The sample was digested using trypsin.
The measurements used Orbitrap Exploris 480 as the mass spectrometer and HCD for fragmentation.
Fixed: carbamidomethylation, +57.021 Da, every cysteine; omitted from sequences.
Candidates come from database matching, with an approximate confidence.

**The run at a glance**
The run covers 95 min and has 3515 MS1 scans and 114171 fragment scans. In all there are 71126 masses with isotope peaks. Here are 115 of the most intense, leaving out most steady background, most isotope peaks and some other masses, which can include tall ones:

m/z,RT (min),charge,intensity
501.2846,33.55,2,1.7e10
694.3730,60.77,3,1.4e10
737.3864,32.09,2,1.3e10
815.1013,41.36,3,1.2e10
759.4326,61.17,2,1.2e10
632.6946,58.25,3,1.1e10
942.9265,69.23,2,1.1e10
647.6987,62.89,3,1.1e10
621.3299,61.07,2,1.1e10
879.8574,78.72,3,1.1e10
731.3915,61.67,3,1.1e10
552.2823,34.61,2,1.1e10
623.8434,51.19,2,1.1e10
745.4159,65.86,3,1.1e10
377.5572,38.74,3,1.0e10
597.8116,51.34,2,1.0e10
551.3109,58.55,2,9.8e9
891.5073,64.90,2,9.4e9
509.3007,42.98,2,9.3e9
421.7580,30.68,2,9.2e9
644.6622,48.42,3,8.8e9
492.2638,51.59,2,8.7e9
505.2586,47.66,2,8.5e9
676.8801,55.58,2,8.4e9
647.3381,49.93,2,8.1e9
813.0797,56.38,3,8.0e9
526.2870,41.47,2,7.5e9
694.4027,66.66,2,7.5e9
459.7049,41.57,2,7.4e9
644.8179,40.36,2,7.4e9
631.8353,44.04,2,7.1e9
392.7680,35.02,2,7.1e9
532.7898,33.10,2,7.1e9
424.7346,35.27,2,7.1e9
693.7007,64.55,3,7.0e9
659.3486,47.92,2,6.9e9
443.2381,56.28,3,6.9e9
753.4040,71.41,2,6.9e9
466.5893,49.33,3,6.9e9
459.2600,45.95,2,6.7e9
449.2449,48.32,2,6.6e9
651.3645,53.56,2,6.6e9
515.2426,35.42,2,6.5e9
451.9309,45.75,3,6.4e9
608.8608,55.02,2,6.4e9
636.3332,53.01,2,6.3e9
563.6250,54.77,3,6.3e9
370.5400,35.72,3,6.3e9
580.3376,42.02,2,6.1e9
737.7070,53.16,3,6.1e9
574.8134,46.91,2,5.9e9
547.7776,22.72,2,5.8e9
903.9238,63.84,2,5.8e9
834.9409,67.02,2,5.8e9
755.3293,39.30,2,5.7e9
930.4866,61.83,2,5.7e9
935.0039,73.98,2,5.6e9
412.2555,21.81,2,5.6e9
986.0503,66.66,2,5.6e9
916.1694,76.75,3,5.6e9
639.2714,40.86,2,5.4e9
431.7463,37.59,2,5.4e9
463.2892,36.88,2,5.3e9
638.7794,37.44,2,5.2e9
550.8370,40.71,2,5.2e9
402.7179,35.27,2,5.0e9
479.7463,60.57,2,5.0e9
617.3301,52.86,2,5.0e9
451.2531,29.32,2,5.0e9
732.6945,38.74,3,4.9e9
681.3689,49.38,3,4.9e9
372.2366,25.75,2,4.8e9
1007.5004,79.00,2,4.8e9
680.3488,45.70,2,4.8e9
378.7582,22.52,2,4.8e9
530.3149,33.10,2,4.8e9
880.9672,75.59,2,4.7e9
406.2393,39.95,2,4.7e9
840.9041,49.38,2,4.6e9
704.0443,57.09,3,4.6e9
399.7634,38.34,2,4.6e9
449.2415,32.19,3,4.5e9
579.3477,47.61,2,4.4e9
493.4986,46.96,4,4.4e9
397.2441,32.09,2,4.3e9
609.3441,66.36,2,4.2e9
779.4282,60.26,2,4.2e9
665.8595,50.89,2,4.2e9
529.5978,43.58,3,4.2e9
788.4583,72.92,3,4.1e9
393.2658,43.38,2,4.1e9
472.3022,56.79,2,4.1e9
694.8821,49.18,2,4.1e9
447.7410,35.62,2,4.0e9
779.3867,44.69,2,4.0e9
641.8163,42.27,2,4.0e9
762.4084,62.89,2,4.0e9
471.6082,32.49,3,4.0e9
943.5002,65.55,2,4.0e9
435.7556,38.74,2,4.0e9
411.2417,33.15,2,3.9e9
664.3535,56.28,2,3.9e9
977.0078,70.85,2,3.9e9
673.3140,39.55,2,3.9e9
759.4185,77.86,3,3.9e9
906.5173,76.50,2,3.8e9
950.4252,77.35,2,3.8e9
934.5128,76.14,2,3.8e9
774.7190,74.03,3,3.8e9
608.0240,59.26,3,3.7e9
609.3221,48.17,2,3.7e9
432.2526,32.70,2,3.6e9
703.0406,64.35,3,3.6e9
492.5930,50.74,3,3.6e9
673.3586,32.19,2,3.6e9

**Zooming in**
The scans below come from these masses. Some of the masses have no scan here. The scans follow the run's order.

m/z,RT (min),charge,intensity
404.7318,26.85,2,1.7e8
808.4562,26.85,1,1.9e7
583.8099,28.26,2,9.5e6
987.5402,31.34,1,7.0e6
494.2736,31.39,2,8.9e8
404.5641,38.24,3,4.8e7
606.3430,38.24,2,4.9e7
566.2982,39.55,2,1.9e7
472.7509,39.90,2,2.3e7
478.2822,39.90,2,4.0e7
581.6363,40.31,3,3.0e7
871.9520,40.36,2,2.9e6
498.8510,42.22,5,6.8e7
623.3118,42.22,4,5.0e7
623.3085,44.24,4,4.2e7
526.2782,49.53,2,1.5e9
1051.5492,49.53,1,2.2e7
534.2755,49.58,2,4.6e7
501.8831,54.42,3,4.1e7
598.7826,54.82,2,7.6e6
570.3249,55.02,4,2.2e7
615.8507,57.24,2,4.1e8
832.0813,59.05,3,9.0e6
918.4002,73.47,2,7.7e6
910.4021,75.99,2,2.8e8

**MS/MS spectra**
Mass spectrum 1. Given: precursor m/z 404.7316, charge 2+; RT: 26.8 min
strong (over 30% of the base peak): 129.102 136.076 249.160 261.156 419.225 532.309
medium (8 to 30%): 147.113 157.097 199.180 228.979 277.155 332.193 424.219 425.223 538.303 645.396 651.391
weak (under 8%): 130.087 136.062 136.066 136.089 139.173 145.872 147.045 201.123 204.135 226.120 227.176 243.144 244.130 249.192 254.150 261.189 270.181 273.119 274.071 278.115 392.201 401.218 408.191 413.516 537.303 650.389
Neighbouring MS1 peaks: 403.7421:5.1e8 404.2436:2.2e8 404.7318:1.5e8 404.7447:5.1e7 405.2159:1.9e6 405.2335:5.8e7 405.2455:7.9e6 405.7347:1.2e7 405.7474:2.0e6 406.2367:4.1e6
Ions assigned:
147.113 → y1 +K
204.135 → y2 +G
261.156 → y3 +G
332.193 → y4 +A
419.225 → y5 +S
532.309 → y6 +I
645.396 → y7 +L
277.155 → b2 +YL
129.102 → y1-H2O
130.087 → y1-NH3
243.144 → y3-H2O
244.130 → y3-NH3
401.218 → y5-H2O
249.160 → a2
199.180 → LI-CO internal
201.123 → IS internal
227.176 → LI internal
273.119 → SAGG internal
136.076 → imm. Y
Best candidate: YLISAGGK
Confidence: very high, 99%
Alternative assignments: none close

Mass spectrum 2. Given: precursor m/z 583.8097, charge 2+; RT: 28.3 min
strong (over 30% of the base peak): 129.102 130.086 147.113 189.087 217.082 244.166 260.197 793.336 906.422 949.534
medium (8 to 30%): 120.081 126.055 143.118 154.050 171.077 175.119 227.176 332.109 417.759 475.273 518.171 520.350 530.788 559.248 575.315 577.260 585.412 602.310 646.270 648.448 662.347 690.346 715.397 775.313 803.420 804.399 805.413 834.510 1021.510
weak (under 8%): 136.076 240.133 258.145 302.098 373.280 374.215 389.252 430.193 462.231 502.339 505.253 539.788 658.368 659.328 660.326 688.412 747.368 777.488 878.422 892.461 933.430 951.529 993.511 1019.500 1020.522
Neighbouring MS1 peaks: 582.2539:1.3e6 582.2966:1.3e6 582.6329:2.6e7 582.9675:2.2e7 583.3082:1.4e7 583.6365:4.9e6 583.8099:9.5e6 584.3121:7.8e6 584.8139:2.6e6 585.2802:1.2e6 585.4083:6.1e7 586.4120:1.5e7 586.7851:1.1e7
Ions assigned:
147.113 → y1 +K
260.197 → y2 +I
373.280 → y3 +I
520.350 → y4 +F
648.448 → y5 +K
777.488 → y6 +E
389.252 → y6²⁺
834.510 → y7 +G
417.759 → y7²⁺
949.534 → y8 +D
475.273 → y8²⁺
539.788 → y9²⁺ +E
217.082 → b2 +SE
332.109 → b3 +D
518.171 → b5 +GE
646.270 → b6 +K
793.336 → b7 +F
906.422 → b8 +I
1019.500 → b9 +I
129.102 → y1-H2O
130.086 → y1-NH3
502.339 → y4-H2O
530.788 → y9-H2O²⁺
189.087 → a2
878.422 → a8
227.176 → II internal
240.133 → EK-H2O internal
258.145 → EK internal
302.098 → EDG internal
430.193 → DGEK internal
120.081 → imm. F
Best candidate: SEDGEKFIIK isolated at M+1
Confidence: very high, 99%
Alternative assignments: none close

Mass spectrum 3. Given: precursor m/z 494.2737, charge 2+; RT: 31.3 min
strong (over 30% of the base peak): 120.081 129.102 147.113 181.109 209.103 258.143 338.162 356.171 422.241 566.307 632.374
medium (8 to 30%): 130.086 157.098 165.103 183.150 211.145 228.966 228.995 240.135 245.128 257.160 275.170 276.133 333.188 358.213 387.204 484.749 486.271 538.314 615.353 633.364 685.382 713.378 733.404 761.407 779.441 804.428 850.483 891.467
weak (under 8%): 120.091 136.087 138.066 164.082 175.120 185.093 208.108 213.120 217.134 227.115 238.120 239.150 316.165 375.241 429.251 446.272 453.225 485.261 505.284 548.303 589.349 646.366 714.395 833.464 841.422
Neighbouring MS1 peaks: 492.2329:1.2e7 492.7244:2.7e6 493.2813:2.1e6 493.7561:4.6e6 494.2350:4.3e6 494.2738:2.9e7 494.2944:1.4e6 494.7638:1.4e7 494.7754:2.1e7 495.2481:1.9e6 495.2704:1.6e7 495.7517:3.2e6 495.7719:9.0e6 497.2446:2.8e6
Ions assigned:
147.113 → y1 +K
275.170 → y2 +Q
422.241 → y3 +F
632.374 → y5 +PI
779.441 → y6 +F
850.483 → y7 +A
209.103 → b2 +HA
356.171 → b3 +F
453.225 → b4 +P
227.115 → b4²⁺
566.307 → b5 +I
713.378 → b6 +F
841.422 → b7 +Q
129.102 → y1-H2O
130.086 → y1-NH3
257.160 → y2-H2O
258.143 → y2-NH3
615.353 → y5-NH3
833.464 → y7-NH3
338.162 → b3-H2O
548.303 → b5-H2O
181.109 → a2
538.314 → a5
685.382 → a6
485.261 → p-H2O²⁺
183.150 → PI-CO internal
211.145 → PI internal
217.134 → FP-CO internal
245.128 → FP internal
276.133 → FQ internal
316.165 → AFP internal
358.213 → FPI internal
429.251 → AFPI internal
486.271 → PIFQ internal
505.284 → FPIF internal
120.081 → imm. F
Best candidate: HAFPIFQK
Confidence: very high, 99%
Alternative assignments: none close

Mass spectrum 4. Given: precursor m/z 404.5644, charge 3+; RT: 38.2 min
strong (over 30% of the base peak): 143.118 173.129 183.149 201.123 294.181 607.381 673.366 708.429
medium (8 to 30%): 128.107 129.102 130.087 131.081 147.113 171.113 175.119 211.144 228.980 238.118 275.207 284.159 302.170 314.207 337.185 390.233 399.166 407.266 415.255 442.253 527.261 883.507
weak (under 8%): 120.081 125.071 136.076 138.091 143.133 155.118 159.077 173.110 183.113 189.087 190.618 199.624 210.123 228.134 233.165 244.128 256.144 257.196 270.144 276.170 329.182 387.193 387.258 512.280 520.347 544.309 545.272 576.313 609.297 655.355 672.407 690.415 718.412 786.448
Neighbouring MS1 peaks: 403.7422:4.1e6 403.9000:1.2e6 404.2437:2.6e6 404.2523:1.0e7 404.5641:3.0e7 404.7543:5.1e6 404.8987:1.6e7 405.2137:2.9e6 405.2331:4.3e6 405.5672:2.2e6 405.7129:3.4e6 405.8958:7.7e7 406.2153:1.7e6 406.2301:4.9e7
Ions assigned:
147.113 → y1 +K
275.207 → y2 +K
390.233 → y3 +D
576.313 → y4 +W
673.366 → y5 +P
337.185 → y5²⁺
786.448 → y6 +L
883.507 → y7 +P
442.253 → y7²⁺
171.113 → b2 +GL
228.134 → b3 +G
329.182 → b4 +T
129.102 → y1-H2O
130.087 → y1-NH3
257.196 → y2-H2O
655.355 → y5-H2O
512.280 → y9-H2O²⁺
210.123 → b3-H2O
143.118 → a2
399.166 → PWD internal
527.261 → PWDK internal
Best candidate: GLGTPLPWDKK
Confidence: very high, 99%
Alternative assignments: none close

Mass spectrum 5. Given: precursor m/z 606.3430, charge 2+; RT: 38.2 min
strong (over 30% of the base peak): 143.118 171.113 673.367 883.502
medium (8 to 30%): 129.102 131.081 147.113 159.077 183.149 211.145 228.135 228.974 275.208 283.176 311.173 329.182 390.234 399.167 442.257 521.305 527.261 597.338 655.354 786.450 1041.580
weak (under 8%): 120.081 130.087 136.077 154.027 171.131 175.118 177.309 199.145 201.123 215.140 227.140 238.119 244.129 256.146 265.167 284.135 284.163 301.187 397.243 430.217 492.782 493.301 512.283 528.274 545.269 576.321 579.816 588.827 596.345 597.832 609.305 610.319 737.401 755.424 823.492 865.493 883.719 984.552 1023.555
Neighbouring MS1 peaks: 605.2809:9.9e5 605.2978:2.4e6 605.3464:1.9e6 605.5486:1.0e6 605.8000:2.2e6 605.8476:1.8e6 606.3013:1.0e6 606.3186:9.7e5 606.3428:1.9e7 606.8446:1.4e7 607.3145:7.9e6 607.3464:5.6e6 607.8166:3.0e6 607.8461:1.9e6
Same neutral mass as scan 4, in a different charge state and at about the same time. The peaks in common include that scan's y1, y2, y3, y4, y5, y6, y7 and y7²⁺.
Ions assigned:
147.113 → y1 +K
275.208 → y2 +K
390.234 → y3 +D
576.321 → y4 +W
673.367 → y5 +P
786.450 → y6 +L
883.502 → y7 +P
442.257 → y7²⁺
984.552 → y8 +T
492.782 → y8²⁺
1041.580 → y9 +G
171.113 → b2 +GL
228.135 → b3 +G
329.182 → b4 +T
129.102 → y1-H2O
130.087 → y1-NH3
655.354 → y5-H2O
865.493 → y7-H2O
1023.555 → y9-H2O
512.283 → y9-H2O²⁺
311.173 → b4-H2O
521.305 → b6-H2O
143.118 → a2
301.187 → a4
597.338 → p-H2O²⁺
597.832 → p-NH3²⁺
131.081 → GT-CO internal
159.077 → GT internal
183.149 → PL-CO internal
211.145 → PL internal
244.129 → DK internal
399.167 → PWD internal
527.261 → PWDK internal
609.305 → PLPWD internal
737.401 → PLPWDK internal
Best candidate: GLGTPLPWDKK
Confidence: very high, 99%
Alternative assignments: none close

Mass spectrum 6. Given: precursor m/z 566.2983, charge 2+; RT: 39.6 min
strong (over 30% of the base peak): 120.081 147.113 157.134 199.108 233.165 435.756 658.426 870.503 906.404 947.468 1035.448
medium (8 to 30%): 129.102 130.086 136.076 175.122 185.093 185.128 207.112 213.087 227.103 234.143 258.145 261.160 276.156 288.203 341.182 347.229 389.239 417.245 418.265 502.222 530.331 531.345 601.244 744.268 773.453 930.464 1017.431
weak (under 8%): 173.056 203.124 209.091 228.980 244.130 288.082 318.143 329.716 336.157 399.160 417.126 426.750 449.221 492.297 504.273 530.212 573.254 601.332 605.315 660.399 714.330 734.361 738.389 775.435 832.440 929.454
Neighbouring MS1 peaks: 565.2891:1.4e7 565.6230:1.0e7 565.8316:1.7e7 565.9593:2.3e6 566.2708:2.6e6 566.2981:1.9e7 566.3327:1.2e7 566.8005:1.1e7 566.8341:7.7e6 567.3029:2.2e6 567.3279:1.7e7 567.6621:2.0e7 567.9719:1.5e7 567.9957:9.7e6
Ions assigned:
147.113 → y1 +K
234.143 → y2 +S
347.229 → y3 +I
418.265 → y4 +A
714.330 → b6
129.102 → y1-H2O
130.086 → y1-NH3
Best candidate: VEEEQVAISK
Confidence: moderate, 65%
Alternative assignments: none close
Probable second peptide in the scan: FLPDKIEIR (2+, m/z 565.83): b2 261.160, y2 288.203, y3 417.245, y4 530.331, b5 601.332, y5 658.426, y6 773.453, y7 870.503

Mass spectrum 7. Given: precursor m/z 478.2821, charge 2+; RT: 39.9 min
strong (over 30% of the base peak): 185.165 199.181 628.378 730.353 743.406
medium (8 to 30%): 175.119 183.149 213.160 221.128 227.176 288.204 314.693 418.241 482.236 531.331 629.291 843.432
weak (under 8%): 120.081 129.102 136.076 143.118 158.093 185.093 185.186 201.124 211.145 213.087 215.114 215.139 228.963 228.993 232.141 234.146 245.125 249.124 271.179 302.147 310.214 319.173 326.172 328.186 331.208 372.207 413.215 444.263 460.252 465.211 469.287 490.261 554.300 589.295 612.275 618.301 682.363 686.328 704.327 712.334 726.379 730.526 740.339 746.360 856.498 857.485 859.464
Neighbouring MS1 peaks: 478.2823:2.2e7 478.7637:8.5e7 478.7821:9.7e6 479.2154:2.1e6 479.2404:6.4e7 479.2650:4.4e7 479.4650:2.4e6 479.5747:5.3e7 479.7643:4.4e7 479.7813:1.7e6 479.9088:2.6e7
Ions assigned:
175.119 → y1 +R
232.141 → y2 +G
331.208 → y3 +V
418.241 → y4 +S
531.331 → y5 +I
628.378 → y6 +P
314.693 → y6²⁺
743.406 → y7 +D
372.207 → y7²⁺
856.498 → y8 +L
213.160 → b2 +VL
328.186 → b3 +D
158.093 → y1-NH3
215.114 → y2-NH3
726.379 → y7-NH3
185.165 → a2
183.149 → PI-CO internal
185.093 → DP-CO internal
201.124 → IS internal
211.145 → PI internal
213.087 → DP internal
326.172 → LDP internal
Best candidate: VLDPISVGR
Confidence: very high, 99%
Alternative assignments: none close
Probable second peptide in the scan: LITFYGSR (2+, m/z 478.76): b2 227.176, y3 319.173, y4 482.236, y6 730.353, y7 843.432

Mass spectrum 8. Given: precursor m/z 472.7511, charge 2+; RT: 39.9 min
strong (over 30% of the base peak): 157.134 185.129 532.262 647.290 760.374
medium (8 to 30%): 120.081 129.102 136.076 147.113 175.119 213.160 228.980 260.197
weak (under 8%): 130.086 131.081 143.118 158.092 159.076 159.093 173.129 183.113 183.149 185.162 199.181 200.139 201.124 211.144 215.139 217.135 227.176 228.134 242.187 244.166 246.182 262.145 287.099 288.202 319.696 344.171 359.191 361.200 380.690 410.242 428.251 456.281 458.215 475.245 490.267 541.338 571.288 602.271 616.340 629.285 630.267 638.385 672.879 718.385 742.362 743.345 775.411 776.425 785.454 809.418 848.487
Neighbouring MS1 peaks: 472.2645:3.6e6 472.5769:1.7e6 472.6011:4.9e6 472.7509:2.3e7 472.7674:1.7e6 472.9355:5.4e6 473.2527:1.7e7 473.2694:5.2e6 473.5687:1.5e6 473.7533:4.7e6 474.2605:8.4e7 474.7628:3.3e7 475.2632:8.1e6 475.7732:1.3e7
Ions assigned:
175.119 → y1 +R
361.200 → y2 +W
475.245 → y3 +N
532.262 → y4 +G
647.290 → y5 +D
760.374 → y6 +L
380.690 → y6²⁺
185.129 → b2 +AI
158.092 → y1-NH3
344.171 → y2-NH3
458.215 → y3-NH3
629.285 → y5-H2O
630.267 → y5-NH3
742.362 → y6-H2O
743.345 → y6-NH3
157.134 → a2
199.181 → IL-CO internal
227.176 → IL internal
287.099 → DGN internal
159.093 → imm. W
Best candidate: AILDGNWR
Confidence: very high, 98%
Alternative assignments: none close

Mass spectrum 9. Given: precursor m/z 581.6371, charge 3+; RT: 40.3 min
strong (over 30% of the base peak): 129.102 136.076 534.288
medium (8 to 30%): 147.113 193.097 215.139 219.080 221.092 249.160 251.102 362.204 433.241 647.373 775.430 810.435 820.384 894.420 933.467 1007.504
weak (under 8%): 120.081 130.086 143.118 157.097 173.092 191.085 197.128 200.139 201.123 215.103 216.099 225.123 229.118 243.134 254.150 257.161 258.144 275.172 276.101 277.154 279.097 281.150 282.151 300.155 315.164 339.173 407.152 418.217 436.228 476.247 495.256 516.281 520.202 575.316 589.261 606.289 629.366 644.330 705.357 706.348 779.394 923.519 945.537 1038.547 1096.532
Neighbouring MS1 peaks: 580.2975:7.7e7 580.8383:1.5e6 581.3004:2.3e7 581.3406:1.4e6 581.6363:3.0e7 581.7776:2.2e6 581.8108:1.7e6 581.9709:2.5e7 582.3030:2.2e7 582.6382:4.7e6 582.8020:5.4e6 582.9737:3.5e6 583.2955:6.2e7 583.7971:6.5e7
Ions assigned:
147.113 → y1 +K
275.172 → y2 +Q
362.204 → y3 +S
433.241 → y4 +A
534.288 → y5 +T
647.373 → y6 +L
810.435 → y7 +Y
923.519 → y8 +I
1038.547 → y9 +D
200.139 → b2 +AK
315.164 → b3 +D
606.289 → b5 +YQ
705.357 → b6 +V
820.384 → b7 +D
933.467 → b8 +I
1096.532 → b9 +Y
129.102 → y1-H2O
130.086 → y1-NH3
257.161 → y2-H2O
258.144 → y2-NH3
173.092 → y3-NH3²⁺
516.281 → y5-H2O
629.366 → y6-H2O
589.261 → b5-NH3
197.128 → LT-H2O internal
201.123 → DI-CO internal
215.103 → VD internal
215.139 → LT internal
216.099 → SQ internal
229.118 → DI internal
249.160 → IY-CO internal
251.102 → DY-CO internal
277.154 → IY internal
279.097 → DY internal
136.076 → imm. Y
Best candidate: AKDYQVDIYLTASQK
Confidence: very high, 99%
Alternative assignments: none close

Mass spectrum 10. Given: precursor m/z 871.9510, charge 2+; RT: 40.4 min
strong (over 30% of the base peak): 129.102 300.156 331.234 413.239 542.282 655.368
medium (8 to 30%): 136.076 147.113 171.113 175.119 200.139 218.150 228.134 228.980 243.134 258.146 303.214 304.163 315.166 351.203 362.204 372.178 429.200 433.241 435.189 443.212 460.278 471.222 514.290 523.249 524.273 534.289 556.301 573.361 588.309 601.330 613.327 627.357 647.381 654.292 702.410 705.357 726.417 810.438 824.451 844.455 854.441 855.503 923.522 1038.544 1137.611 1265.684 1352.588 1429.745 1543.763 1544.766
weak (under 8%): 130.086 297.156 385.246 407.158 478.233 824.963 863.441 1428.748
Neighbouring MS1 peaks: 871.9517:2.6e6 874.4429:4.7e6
The same neutral mass as scan 9, in a different charge state and at about the same time. The peaks in common include scan 9's y1, y3, y4, y5, y6, y7, y8 and y9.
Ions assigned:
147.113 → y1 +K
362.204 → y3 +SQ
433.241 → y4 +A
534.289 → y5 +T
647.381 → y6 +L
810.438 → y7 +Y
923.522 → y8 +I
1038.544 → y9 +D
1137.611 → y10 +V
1265.684 → y11 +Q
1428.748 → y12 +Y
1543.763 → y13 +D
200.139 → b2 +AK
315.166 → b3 +D
478.233 → b4 +Y
705.357 → b6 +QV
129.102 → y1-H2O
130.086 → y1-NH3
258.146 → y2-NH3
297.156 → b3-H2O
863.441 → p-NH3²⁺
407.158 → DYQ internal
136.076 → imm. Y
1429.745 → y12 iso1
1544.766 → y13 iso1
Best candidate: AKDYQVDIYLTASQK
Confidence: very high, 99%
Alternative assignments: none close

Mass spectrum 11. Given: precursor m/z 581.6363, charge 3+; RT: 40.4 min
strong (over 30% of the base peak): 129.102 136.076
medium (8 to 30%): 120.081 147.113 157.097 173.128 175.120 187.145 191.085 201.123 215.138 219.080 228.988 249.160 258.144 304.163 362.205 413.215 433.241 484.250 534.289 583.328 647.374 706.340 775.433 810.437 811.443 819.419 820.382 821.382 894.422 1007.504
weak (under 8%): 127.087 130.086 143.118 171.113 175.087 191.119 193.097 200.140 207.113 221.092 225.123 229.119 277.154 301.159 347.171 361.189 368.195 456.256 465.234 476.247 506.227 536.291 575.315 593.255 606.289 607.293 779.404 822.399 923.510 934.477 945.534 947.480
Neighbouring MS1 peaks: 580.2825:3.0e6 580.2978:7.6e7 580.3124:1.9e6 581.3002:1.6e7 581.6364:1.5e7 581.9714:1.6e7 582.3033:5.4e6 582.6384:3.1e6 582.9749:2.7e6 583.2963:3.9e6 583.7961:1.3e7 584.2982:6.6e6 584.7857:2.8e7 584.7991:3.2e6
Same neutral mass as scan 10, at another charge and at about the same time. The peaks in common include scan 10's b2, y1, y3, y4, y5, y6 and y7.
Ions assigned:
147.113 → y1 +K
362.205 → y3 +SQ
433.241 → y4 +A
534.289 → y5 +T
647.374 → y6 +L
810.437 → y7 +Y
200.140 → b2 +AK
606.289 → b5 +DYQ
820.382 → b7 +VD
129.102 → y1-H2O
130.086 → y1-NH3
258.144 → y2-NH3
506.227 → DYQV internal
136.076 → imm. Y
821.382 → b7 iso1
Best candidate: AKDYQVDIYLTASQK
Confidence: very high, 99%
Alternative assignments: none close

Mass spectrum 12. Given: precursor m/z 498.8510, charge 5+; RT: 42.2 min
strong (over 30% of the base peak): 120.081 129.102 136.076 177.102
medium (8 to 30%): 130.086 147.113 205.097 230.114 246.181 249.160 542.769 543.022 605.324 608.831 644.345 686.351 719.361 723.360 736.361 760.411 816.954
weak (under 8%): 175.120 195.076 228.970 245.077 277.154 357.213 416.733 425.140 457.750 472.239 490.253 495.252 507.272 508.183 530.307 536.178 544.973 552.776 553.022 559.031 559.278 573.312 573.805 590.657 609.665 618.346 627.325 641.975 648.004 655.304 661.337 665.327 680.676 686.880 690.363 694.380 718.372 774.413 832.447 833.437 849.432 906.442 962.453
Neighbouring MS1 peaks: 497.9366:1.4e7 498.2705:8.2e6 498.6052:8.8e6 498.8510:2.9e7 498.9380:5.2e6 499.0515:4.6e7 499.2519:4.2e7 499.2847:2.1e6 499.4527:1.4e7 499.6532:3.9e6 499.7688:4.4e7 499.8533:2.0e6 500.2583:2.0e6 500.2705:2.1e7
Ions assigned:
147.113 → y1 +K
246.181 → y2 +V
490.253 → y4 +DE
618.346 → y5 +K
686.880 → y11²⁺
760.411 → y12²⁺ +F
507.272 → y12³⁺
816.954 → y13²⁺ +I
544.973 → y13³⁺
590.657 → y14³⁺ +H
609.665 → y15³⁺ +G
648.004 → y16³⁺ +D
686.351 → y17³⁺ +D
205.097 → b2 +GF
129.102 → y1-H2O
130.086 → y1-NH3
357.213 → y3-H2O
472.239 → y4-H2O
177.102 → a2
495.252 → p-H2O⁵⁺
230.114 → TQ internal
245.077 → ED internal
425.140 → DDGH internal
120.081 → imm. F
Best candidate: GFTQDDGHIFLREDQLKDEVK
Confidence: very high, 99%
Alternative assignments: none close

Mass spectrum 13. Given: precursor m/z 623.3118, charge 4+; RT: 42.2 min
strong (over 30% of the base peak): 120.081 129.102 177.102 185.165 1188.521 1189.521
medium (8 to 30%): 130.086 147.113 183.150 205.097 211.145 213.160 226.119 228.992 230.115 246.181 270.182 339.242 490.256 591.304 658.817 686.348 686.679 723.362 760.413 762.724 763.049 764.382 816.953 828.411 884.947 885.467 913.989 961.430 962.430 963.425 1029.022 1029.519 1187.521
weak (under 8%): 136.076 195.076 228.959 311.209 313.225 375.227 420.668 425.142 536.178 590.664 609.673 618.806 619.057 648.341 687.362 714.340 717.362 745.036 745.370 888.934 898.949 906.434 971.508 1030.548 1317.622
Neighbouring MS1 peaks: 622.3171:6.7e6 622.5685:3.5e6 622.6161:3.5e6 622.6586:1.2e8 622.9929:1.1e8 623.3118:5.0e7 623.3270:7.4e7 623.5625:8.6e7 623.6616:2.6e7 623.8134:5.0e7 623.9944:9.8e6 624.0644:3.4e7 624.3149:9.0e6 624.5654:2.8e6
The same neutral mass as scan 12, in a different charge state and at about the same time. The peaks in common include scan 12's y1, y2, y4, y12²⁺, y13²⁺, y14³⁺, y15³⁺ and y17³⁺.
Ions assigned:
147.113 → y1 +K
246.181 → y2 +V
375.227 → y3 +E
490.256 → y4 +D
760.413 → y12²⁺
816.953 → y13²⁺ +I
885.467 → y14²⁺ +H
590.664 → y14³⁺
913.989 → y15²⁺ +G
609.673 → y15³⁺
971.508 → y16²⁺ +D
1029.022 → y17²⁺ +D
686.348 → y17³⁺
762.724 → y19³⁺ +TQ
205.097 → b2 +GF
129.102 → y1-H2O
130.086 → y1-NH3
420.668 → b8-H2O²⁺
177.102 → a2
618.806 → p-H2O⁴⁺
619.057 → p-NH3⁴⁺
425.142 → DDGH internal
120.081 → imm. F
686.679 → y17³⁺ iso1
1029.519 → y17²⁺ iso1
Best candidate: GFTQDDGHIFLREDQLKDEVK
Confidence: very high, 99%
Alternative assignments: none close

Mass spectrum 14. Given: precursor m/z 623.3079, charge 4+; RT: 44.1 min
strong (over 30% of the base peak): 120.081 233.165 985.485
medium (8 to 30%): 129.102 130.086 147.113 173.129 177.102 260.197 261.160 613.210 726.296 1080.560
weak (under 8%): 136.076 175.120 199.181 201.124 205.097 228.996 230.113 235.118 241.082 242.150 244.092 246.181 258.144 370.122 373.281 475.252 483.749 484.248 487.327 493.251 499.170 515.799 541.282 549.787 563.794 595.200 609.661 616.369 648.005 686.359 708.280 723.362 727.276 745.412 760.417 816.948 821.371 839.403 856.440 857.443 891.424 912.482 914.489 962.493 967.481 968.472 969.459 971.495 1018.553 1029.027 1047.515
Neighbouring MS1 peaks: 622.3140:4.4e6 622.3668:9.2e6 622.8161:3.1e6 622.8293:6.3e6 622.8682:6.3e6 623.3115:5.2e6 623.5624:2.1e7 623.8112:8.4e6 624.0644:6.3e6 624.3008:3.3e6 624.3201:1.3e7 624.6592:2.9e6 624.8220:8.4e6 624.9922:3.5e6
The same precursor as scan 13, but 2 min later. Recurring here: that scan's y1, y2, y12²⁺, y13²⁺, y15³⁺, y16²⁺, y17²⁺ and y17³⁺.
Ions assigned:
147.113 → y1 +K
246.181 → y2 +V
760.417 → y12²⁺
816.948 → y13²⁺ +I
609.661 → y15³⁺ +GH
971.495 → y16²⁺ +D
648.005 → y16³⁺
1029.027 → y17²⁺ +D
686.359 → y17³⁺
205.097 → b2 +GF
129.102 → y1-H2O
130.086 → y1-NH3
962.493 → y16-H2O²⁺
177.102 → a2
120.081 → imm. F
Best candidate: GFTQDDGHIFLREDQLKDEVK
Confidence: high, 90%
Alternative assignments: none close

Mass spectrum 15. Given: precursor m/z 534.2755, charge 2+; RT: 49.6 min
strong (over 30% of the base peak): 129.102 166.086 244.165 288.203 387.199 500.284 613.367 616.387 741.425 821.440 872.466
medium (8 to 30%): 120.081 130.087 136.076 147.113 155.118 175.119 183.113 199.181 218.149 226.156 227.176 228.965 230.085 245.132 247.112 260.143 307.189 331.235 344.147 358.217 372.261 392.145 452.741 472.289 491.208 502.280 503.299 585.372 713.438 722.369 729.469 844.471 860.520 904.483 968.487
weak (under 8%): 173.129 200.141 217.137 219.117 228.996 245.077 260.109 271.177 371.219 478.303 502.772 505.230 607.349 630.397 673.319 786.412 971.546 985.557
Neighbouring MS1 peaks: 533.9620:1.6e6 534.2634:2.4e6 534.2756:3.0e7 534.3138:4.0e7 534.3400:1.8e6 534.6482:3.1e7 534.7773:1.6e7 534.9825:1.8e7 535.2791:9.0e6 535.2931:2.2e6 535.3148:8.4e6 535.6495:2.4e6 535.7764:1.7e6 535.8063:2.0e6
Ions assigned:
147.113 → y1 +K
218.149 → y2 +A
331.235 → y3 +L
478.303 → y4 +F
607.349 → y5 +E
722.369 → y6 +D
821.440 → y7 +V
968.487 → y8 +M[+15.9949]
247.112 → b2 +VM[+15.9949]
129.102 → y1-H2O
130.087 → y1-NH3
200.141 → y2-H2O
904.483 → y8-CH4SO
183.113 → b2-CH4SO
673.319 → b6-CH4SO
219.117 → a2
502.280 → p-CH4SO²⁺
120.081 → imm. F
Best candidate: VM[+15.9949]VDEFLAK
Confidence: very high, 99%
Alternative assignments: none close
Probable second peptide in the scan: RTEILQMLLMKPK (3+, m/z 534.31): y2 244.165, y3 372.261, b3 387.199, b4 500.284, y4 503.299, b5 613.367, y5 616.387, y6 729.469, b6 741.425, b7 872.466, b8 985.557

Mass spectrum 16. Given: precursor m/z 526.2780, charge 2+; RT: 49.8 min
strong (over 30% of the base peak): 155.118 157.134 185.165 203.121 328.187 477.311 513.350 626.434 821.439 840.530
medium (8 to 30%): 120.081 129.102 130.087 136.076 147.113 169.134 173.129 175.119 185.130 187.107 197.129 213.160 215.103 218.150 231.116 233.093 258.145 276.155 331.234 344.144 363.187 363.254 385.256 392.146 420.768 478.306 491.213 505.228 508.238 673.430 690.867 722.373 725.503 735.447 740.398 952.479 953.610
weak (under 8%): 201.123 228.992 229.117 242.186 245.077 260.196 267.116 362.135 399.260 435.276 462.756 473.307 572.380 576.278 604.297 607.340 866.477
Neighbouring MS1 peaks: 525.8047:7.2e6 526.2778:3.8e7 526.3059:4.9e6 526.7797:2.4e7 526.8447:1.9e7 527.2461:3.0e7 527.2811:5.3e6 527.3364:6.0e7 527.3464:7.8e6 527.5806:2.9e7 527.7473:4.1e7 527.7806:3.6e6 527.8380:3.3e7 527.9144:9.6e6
Compared with scan 15, this peptide measures about 15.99 Da lighter. The peaks in common include that scan's y1, y2, y3, y4, y5, y6 and y7. Moved by the same mass: that scan's b2 to 231.116, y8 to 952.479.
Ions assigned:
147.113 → y1 +K
218.150 → y2 +A
331.234 → y3 +L
478.306 → y4 +F
607.340 → y5 +E
722.373 → y6 +D
821.439 → y7 +V
952.479 → y8 +M
231.116 → b2 +VM
129.102 → y1-H2O
130.087 → y1-NH3
201.123 → y2-NH3
203.121 → a2
344.144 → VDE internal
392.146 → DEF internal
491.213 → VDEF internal
505.228 → DEFL internal
120.081 → imm. F
Best candidate: VMVDEFLAK
Confidence: very high, 99%
Alternative assignments: none close

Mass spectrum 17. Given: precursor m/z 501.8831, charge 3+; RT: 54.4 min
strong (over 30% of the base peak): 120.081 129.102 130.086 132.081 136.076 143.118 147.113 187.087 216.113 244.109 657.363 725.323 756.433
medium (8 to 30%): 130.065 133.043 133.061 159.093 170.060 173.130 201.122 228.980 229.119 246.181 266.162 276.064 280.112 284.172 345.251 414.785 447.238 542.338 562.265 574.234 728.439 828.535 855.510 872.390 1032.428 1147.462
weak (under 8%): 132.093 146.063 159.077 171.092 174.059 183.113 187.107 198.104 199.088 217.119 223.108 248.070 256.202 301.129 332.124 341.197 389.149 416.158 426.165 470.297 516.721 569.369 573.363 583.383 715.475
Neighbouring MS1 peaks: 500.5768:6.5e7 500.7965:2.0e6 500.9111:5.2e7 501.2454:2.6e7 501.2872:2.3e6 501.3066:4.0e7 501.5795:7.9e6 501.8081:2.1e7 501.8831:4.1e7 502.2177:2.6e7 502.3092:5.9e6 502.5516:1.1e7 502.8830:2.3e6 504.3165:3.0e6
Ions assigned:
147.113 → y1 +K
284.172 → y2 +H
447.238 → y3 +Y
562.265 → y4 +D
725.323 → y5 +Y
872.390 → y6 +F
1032.428 → y7 +C
516.721 → y7²⁺
1147.462 → y8 +D
574.234 → y8²⁺
244.109 → b2 +GW
129.102 → y1-H2O
130.086 → y1-NH3
266.162 → y2-H2O
216.113 → a2
201.122 → ID-CO internal
229.119 → ID internal
248.070 → DC-CO internal
276.064 → DC internal
301.129 → YH internal
389.149 → IDC internal
416.158 → DYH internal
426.165 → FYD internal
120.081 → imm. F
133.043 → imm. C(cam)
136.076 → imm. Y
159.093 → imm. W
217.119 → a2 iso1
Best candidate: GWIDCFYDYHK
Confidence: very high, 99%
Alternative assignments: none close

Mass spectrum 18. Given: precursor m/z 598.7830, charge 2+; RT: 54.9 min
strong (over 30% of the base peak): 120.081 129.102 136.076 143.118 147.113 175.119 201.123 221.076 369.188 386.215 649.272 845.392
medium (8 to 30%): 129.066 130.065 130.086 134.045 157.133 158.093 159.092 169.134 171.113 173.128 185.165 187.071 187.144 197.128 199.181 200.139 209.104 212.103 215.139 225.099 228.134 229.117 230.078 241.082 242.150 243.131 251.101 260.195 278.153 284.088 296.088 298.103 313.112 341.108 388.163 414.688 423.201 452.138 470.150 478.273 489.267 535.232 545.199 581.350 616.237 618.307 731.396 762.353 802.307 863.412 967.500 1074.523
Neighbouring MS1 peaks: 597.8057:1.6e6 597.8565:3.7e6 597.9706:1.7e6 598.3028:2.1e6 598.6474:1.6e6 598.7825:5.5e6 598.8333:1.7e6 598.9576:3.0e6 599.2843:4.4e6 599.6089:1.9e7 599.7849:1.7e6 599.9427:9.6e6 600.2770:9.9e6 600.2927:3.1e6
Ions assigned:
134.045 → y1 +D
221.076 → y2 +S
225.099 → b2 +HS
388.163 → b3 +Y
535.232 → b4 +F
649.272 → b5 +N
762.353 → b6 +L
863.412 → b7 +T
845.392 → b7-H2O
423.201 → b7-H2O²⁺
120.081 → imm. F
136.076 → imm. Y
Best candidate: HSYFNLTISD
Confidence: very high, 99%
Alternative assignments: none close

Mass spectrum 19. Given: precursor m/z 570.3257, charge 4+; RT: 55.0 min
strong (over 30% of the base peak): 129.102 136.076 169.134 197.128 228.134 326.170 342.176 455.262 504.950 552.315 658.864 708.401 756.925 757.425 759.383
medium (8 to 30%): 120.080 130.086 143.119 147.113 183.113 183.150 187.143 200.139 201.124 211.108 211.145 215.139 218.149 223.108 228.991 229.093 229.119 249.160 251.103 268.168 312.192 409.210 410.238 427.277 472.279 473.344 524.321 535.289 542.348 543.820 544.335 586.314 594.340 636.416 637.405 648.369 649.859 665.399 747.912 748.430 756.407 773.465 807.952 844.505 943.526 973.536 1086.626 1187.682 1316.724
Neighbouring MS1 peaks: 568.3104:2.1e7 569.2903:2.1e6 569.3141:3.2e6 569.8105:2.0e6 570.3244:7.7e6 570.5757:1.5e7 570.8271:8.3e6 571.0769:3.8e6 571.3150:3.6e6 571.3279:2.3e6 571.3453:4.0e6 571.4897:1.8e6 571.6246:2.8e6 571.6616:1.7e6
Ions assigned:
147.113 → y1 +K
218.149 → y2 +A
473.344 → y4 +K[+14.0157]I
636.416 → y5 +Y
773.465 → y6 +H
844.505 → y7 +A
973.536 → y8 +E
1086.626 → y9 +L
543.820 → y9²⁺
1187.682 → y10 +T
594.340 → y10²⁺
1316.724 → y11 +E
658.864 → y11²⁺
708.401 → y12²⁺ +V
756.925 → y13²⁺ +P
504.950 → y13³⁺
228.134 → b2 +LN
342.176 → b3 +N
455.262 → b4 +L
552.315 → b5 +P
665.399 → b6 +L
129.102 → y1-H2O
130.086 → y1-NH3
201.124 → y2-NH3
649.859 → y11-H2O²⁺
747.912 → y13-H2O²⁺
211.108 → b2-NH3
535.289 → b5-NH3
648.369 → b6-NH3
748.430 → b7-H2O
200.139 → a2
524.321 → a5
637.405 → a6
169.134 → PV-CO internal
183.150 → LP-CO internal
187.143 → LT-CO internal
197.128 → PV internal
211.145 → LP internal
215.139 → LT internal
229.093 → NN internal
229.119 → VE internal
312.192 → PLT internal
326.170 → PVE internal
136.076 → imm. Y
757.425 → y13²⁺ iso1
Best candidate: LNNLPLTPVETLEAHYK[+14.0157]IAK
Confidence: high, 90%
Alternative assignments: none close

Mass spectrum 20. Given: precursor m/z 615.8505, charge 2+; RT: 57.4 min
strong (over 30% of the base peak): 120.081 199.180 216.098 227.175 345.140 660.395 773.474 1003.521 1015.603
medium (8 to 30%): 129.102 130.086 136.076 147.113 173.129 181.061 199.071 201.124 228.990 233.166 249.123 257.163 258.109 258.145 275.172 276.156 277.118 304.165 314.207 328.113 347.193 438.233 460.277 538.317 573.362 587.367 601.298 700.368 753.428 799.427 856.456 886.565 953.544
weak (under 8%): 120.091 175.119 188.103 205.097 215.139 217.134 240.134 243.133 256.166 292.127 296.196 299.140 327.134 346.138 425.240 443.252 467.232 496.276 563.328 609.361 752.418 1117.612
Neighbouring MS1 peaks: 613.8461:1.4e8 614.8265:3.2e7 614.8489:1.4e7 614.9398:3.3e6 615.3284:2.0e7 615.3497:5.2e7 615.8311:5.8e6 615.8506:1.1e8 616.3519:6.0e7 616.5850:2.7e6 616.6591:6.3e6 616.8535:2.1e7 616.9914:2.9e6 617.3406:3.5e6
Ions assigned:
147.113 → y1 +K
276.156 → y2 +E
347.193 → y3 +A
460.277 → y4 +L
573.362 → y5 +I
660.395 → y6 +S
773.474 → y7 +L
886.565 → y8 +I
1015.603 → y9 +E
216.098 → b2 +SQ
345.140 → b3 +E
129.102 → y1-H2O
130.086 → y1-NH3
258.145 → y2-H2O
443.252 → y4-NH3
563.328 → y10-H2O²⁺
199.071 → b2-NH3
327.134 → b3-H2O
328.113 → b3-NH3
188.103 → a2
296.196 → ILS-H2O internal
314.207 → ILS internal
Best candidate: SQEILSILAEK
Confidence: very high, 99%
Alternative assignments: none close

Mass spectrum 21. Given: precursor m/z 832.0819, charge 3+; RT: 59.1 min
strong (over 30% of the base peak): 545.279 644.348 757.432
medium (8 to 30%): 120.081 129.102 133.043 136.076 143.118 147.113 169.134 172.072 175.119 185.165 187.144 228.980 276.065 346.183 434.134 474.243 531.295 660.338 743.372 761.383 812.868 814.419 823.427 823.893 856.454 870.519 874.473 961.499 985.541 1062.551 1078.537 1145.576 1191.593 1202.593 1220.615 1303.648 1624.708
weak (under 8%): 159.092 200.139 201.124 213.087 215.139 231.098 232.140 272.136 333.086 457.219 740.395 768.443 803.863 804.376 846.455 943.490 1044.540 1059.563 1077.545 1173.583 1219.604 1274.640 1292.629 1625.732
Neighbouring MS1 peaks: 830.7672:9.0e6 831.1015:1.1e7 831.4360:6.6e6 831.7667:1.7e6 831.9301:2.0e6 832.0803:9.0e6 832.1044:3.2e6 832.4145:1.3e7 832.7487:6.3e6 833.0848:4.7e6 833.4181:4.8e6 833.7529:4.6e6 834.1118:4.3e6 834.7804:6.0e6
Ions assigned:
175.119 → y1 +R
232.140 → y2 +G
346.183 → y3 +N
474.243 → y4 +Q
545.279 → y5 +A
644.348 → y6 +V
757.432 → y7 +L
870.519 → y8 +I
985.541 → y9 +D
1145.576 → y10 +C
1202.593 → y11 +G
1303.648 → y12 +T
200.139 → b2 +GK[+14.0157]
531.295 → b5 +SML
660.338 → b6 +E
761.383 → b7 +T
874.473 → b8 +L
961.499 → b9 +S
1062.551 → b10 +T
1191.593 → b11 +E
1292.629 → b12 +T
1624.708 → b15 +GCD
812.868 → b15²⁺
457.219 → y4-NH3
743.372 → b7-H2O
856.454 → b8-H2O
943.490 → b9-H2O
1044.540 → b10-H2O
1173.583 → b11-H2O
1274.640 → b12-H2O
803.863 → b15-H2O²⁺
172.072 → NG internal
187.144 → TL-CO internal
201.124 → LS internal
213.087 → ET-H2O internal
215.139 → TL internal
231.098 → ET internal
276.065 → CD internal
333.086 → GCD internal
434.134 → TGCD internal
133.043 → imm. C(cam)
Best candidate: GK[+14.0157]SMLETLSTETGCDILVAQNGR
Confidence: high, 85%
Alternative assignments: none close

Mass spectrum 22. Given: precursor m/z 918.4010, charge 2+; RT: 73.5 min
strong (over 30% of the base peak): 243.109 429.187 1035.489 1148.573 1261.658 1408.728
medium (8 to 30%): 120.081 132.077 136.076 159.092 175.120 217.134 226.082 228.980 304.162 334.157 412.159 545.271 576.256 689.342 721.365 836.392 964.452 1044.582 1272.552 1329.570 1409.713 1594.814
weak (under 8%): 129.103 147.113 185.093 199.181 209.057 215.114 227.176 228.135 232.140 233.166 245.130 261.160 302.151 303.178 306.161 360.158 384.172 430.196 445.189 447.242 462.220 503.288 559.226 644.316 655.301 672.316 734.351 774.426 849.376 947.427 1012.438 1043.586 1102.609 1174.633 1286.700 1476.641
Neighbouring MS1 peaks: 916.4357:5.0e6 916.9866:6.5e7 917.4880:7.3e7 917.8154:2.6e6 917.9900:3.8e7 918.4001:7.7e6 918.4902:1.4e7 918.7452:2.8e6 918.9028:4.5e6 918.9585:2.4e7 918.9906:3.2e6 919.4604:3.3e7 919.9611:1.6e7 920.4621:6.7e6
Ions assigned:
175.120 → y1 +R
304.162 → y2 +E
734.351 → y5 +W[+15.9949]ID
849.376 → y6 +D
1012.438 → y7 +Y
1272.552 → y9 +PY
1329.570 → y10 +G
1476.641 → y11 +F
360.158 → b3 +FDP
120.081 → imm. F
136.076 → imm. Y
159.092 → imm. W
Best candidate: FDPFGPYYDW[+15.9949]IDER
Confidence: low, 40%
Alternative assignments: none close

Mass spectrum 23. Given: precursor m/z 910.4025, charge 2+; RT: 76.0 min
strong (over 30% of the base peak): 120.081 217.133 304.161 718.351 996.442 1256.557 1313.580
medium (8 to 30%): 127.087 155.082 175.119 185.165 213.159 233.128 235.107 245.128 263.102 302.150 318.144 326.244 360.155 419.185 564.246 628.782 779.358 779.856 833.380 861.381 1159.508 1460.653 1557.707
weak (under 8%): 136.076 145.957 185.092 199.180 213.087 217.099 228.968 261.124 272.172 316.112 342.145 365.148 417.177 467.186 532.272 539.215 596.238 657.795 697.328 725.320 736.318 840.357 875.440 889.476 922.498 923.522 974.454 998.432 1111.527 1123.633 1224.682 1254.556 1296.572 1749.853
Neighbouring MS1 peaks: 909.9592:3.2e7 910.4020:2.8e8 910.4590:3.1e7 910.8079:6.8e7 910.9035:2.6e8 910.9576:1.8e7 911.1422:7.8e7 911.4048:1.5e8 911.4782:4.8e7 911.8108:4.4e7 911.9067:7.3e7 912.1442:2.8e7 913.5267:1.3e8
Ions assigned:
175.119 → y1 +R
304.161 → y2 +E
419.185 → y3 +D
532.272 → y4 +I
718.351 → y5 +W
833.380 → y6 +D
996.442 → y7 +Y
1159.508 → y8 +Y
1256.557 → y9 +P
628.782 → y9²⁺
1313.580 → y10 +G
1460.653 → y11 +F
1557.707 → y12 +P
779.358 → y12²⁺
263.102 → b2 +FD
360.155 → b3 +P
564.246 → b5 +FG
342.145 → b3-H2O
235.107 → a2
127.087 → GP-CO internal
155.082 → GP internal
185.092 → DP-CO internal
213.087 → DP internal
217.133 → PF-CO internal
233.128 → PY-CO internal
245.128 → PF internal
261.124 → PY internal
302.150 → PFG internal
318.144 → GPY internal
417.177 → DPFG internal
539.215 → PYYD internal
120.081 → imm. F
136.076 → imm. Y
779.856 → y12²⁺ iso1
Best candidate: FDPFGPYYDWIDER
Confidence: very high, 99%
Alternative assignments: none close

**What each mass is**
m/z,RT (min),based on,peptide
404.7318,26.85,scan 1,YLISAGGK
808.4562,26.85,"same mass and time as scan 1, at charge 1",YLISAGGK
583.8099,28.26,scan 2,SEDGEKFIIK isolated at M+1
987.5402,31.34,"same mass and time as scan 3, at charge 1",HAFPIFQK
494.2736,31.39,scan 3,HAFPIFQK
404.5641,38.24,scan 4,GLGTPLPWDKK
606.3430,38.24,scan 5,GLGTPLPWDKK
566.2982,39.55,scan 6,VEEEQVAISK (uncertain)
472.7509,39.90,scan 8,AILDGNWR
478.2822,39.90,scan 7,VLDPISVGR
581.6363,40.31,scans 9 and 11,AKDYQVDIYLTASQK
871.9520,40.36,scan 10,AKDYQVDIYLTASQK
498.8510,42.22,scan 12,GFTQDDGHIFLREDQLKDEVK
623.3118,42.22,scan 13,GFTQDDGHIFLREDQLKDEVK
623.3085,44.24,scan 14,GFTQDDGHIFLREDQLKDEVK
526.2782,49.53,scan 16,VMVDEFLAK
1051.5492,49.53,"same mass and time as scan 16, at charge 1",VMVDEFLAK
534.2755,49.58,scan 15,VM[+15.9949]VDEFLAK
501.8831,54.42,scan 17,GWIDCFYDYHK
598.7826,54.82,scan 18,HSYFNLTISD
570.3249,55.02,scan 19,LNNLPLTPVETLEAHYK[+14.0157]IAK
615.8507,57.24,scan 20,SQEILSILAEK
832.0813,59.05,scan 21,GK[+14.0157]SMLETLSTETGCDILVAQNGR
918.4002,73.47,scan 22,FDPFGPYYDW[+15.9949]IDER (only a guess)
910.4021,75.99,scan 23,FDPFGPYYDWIDER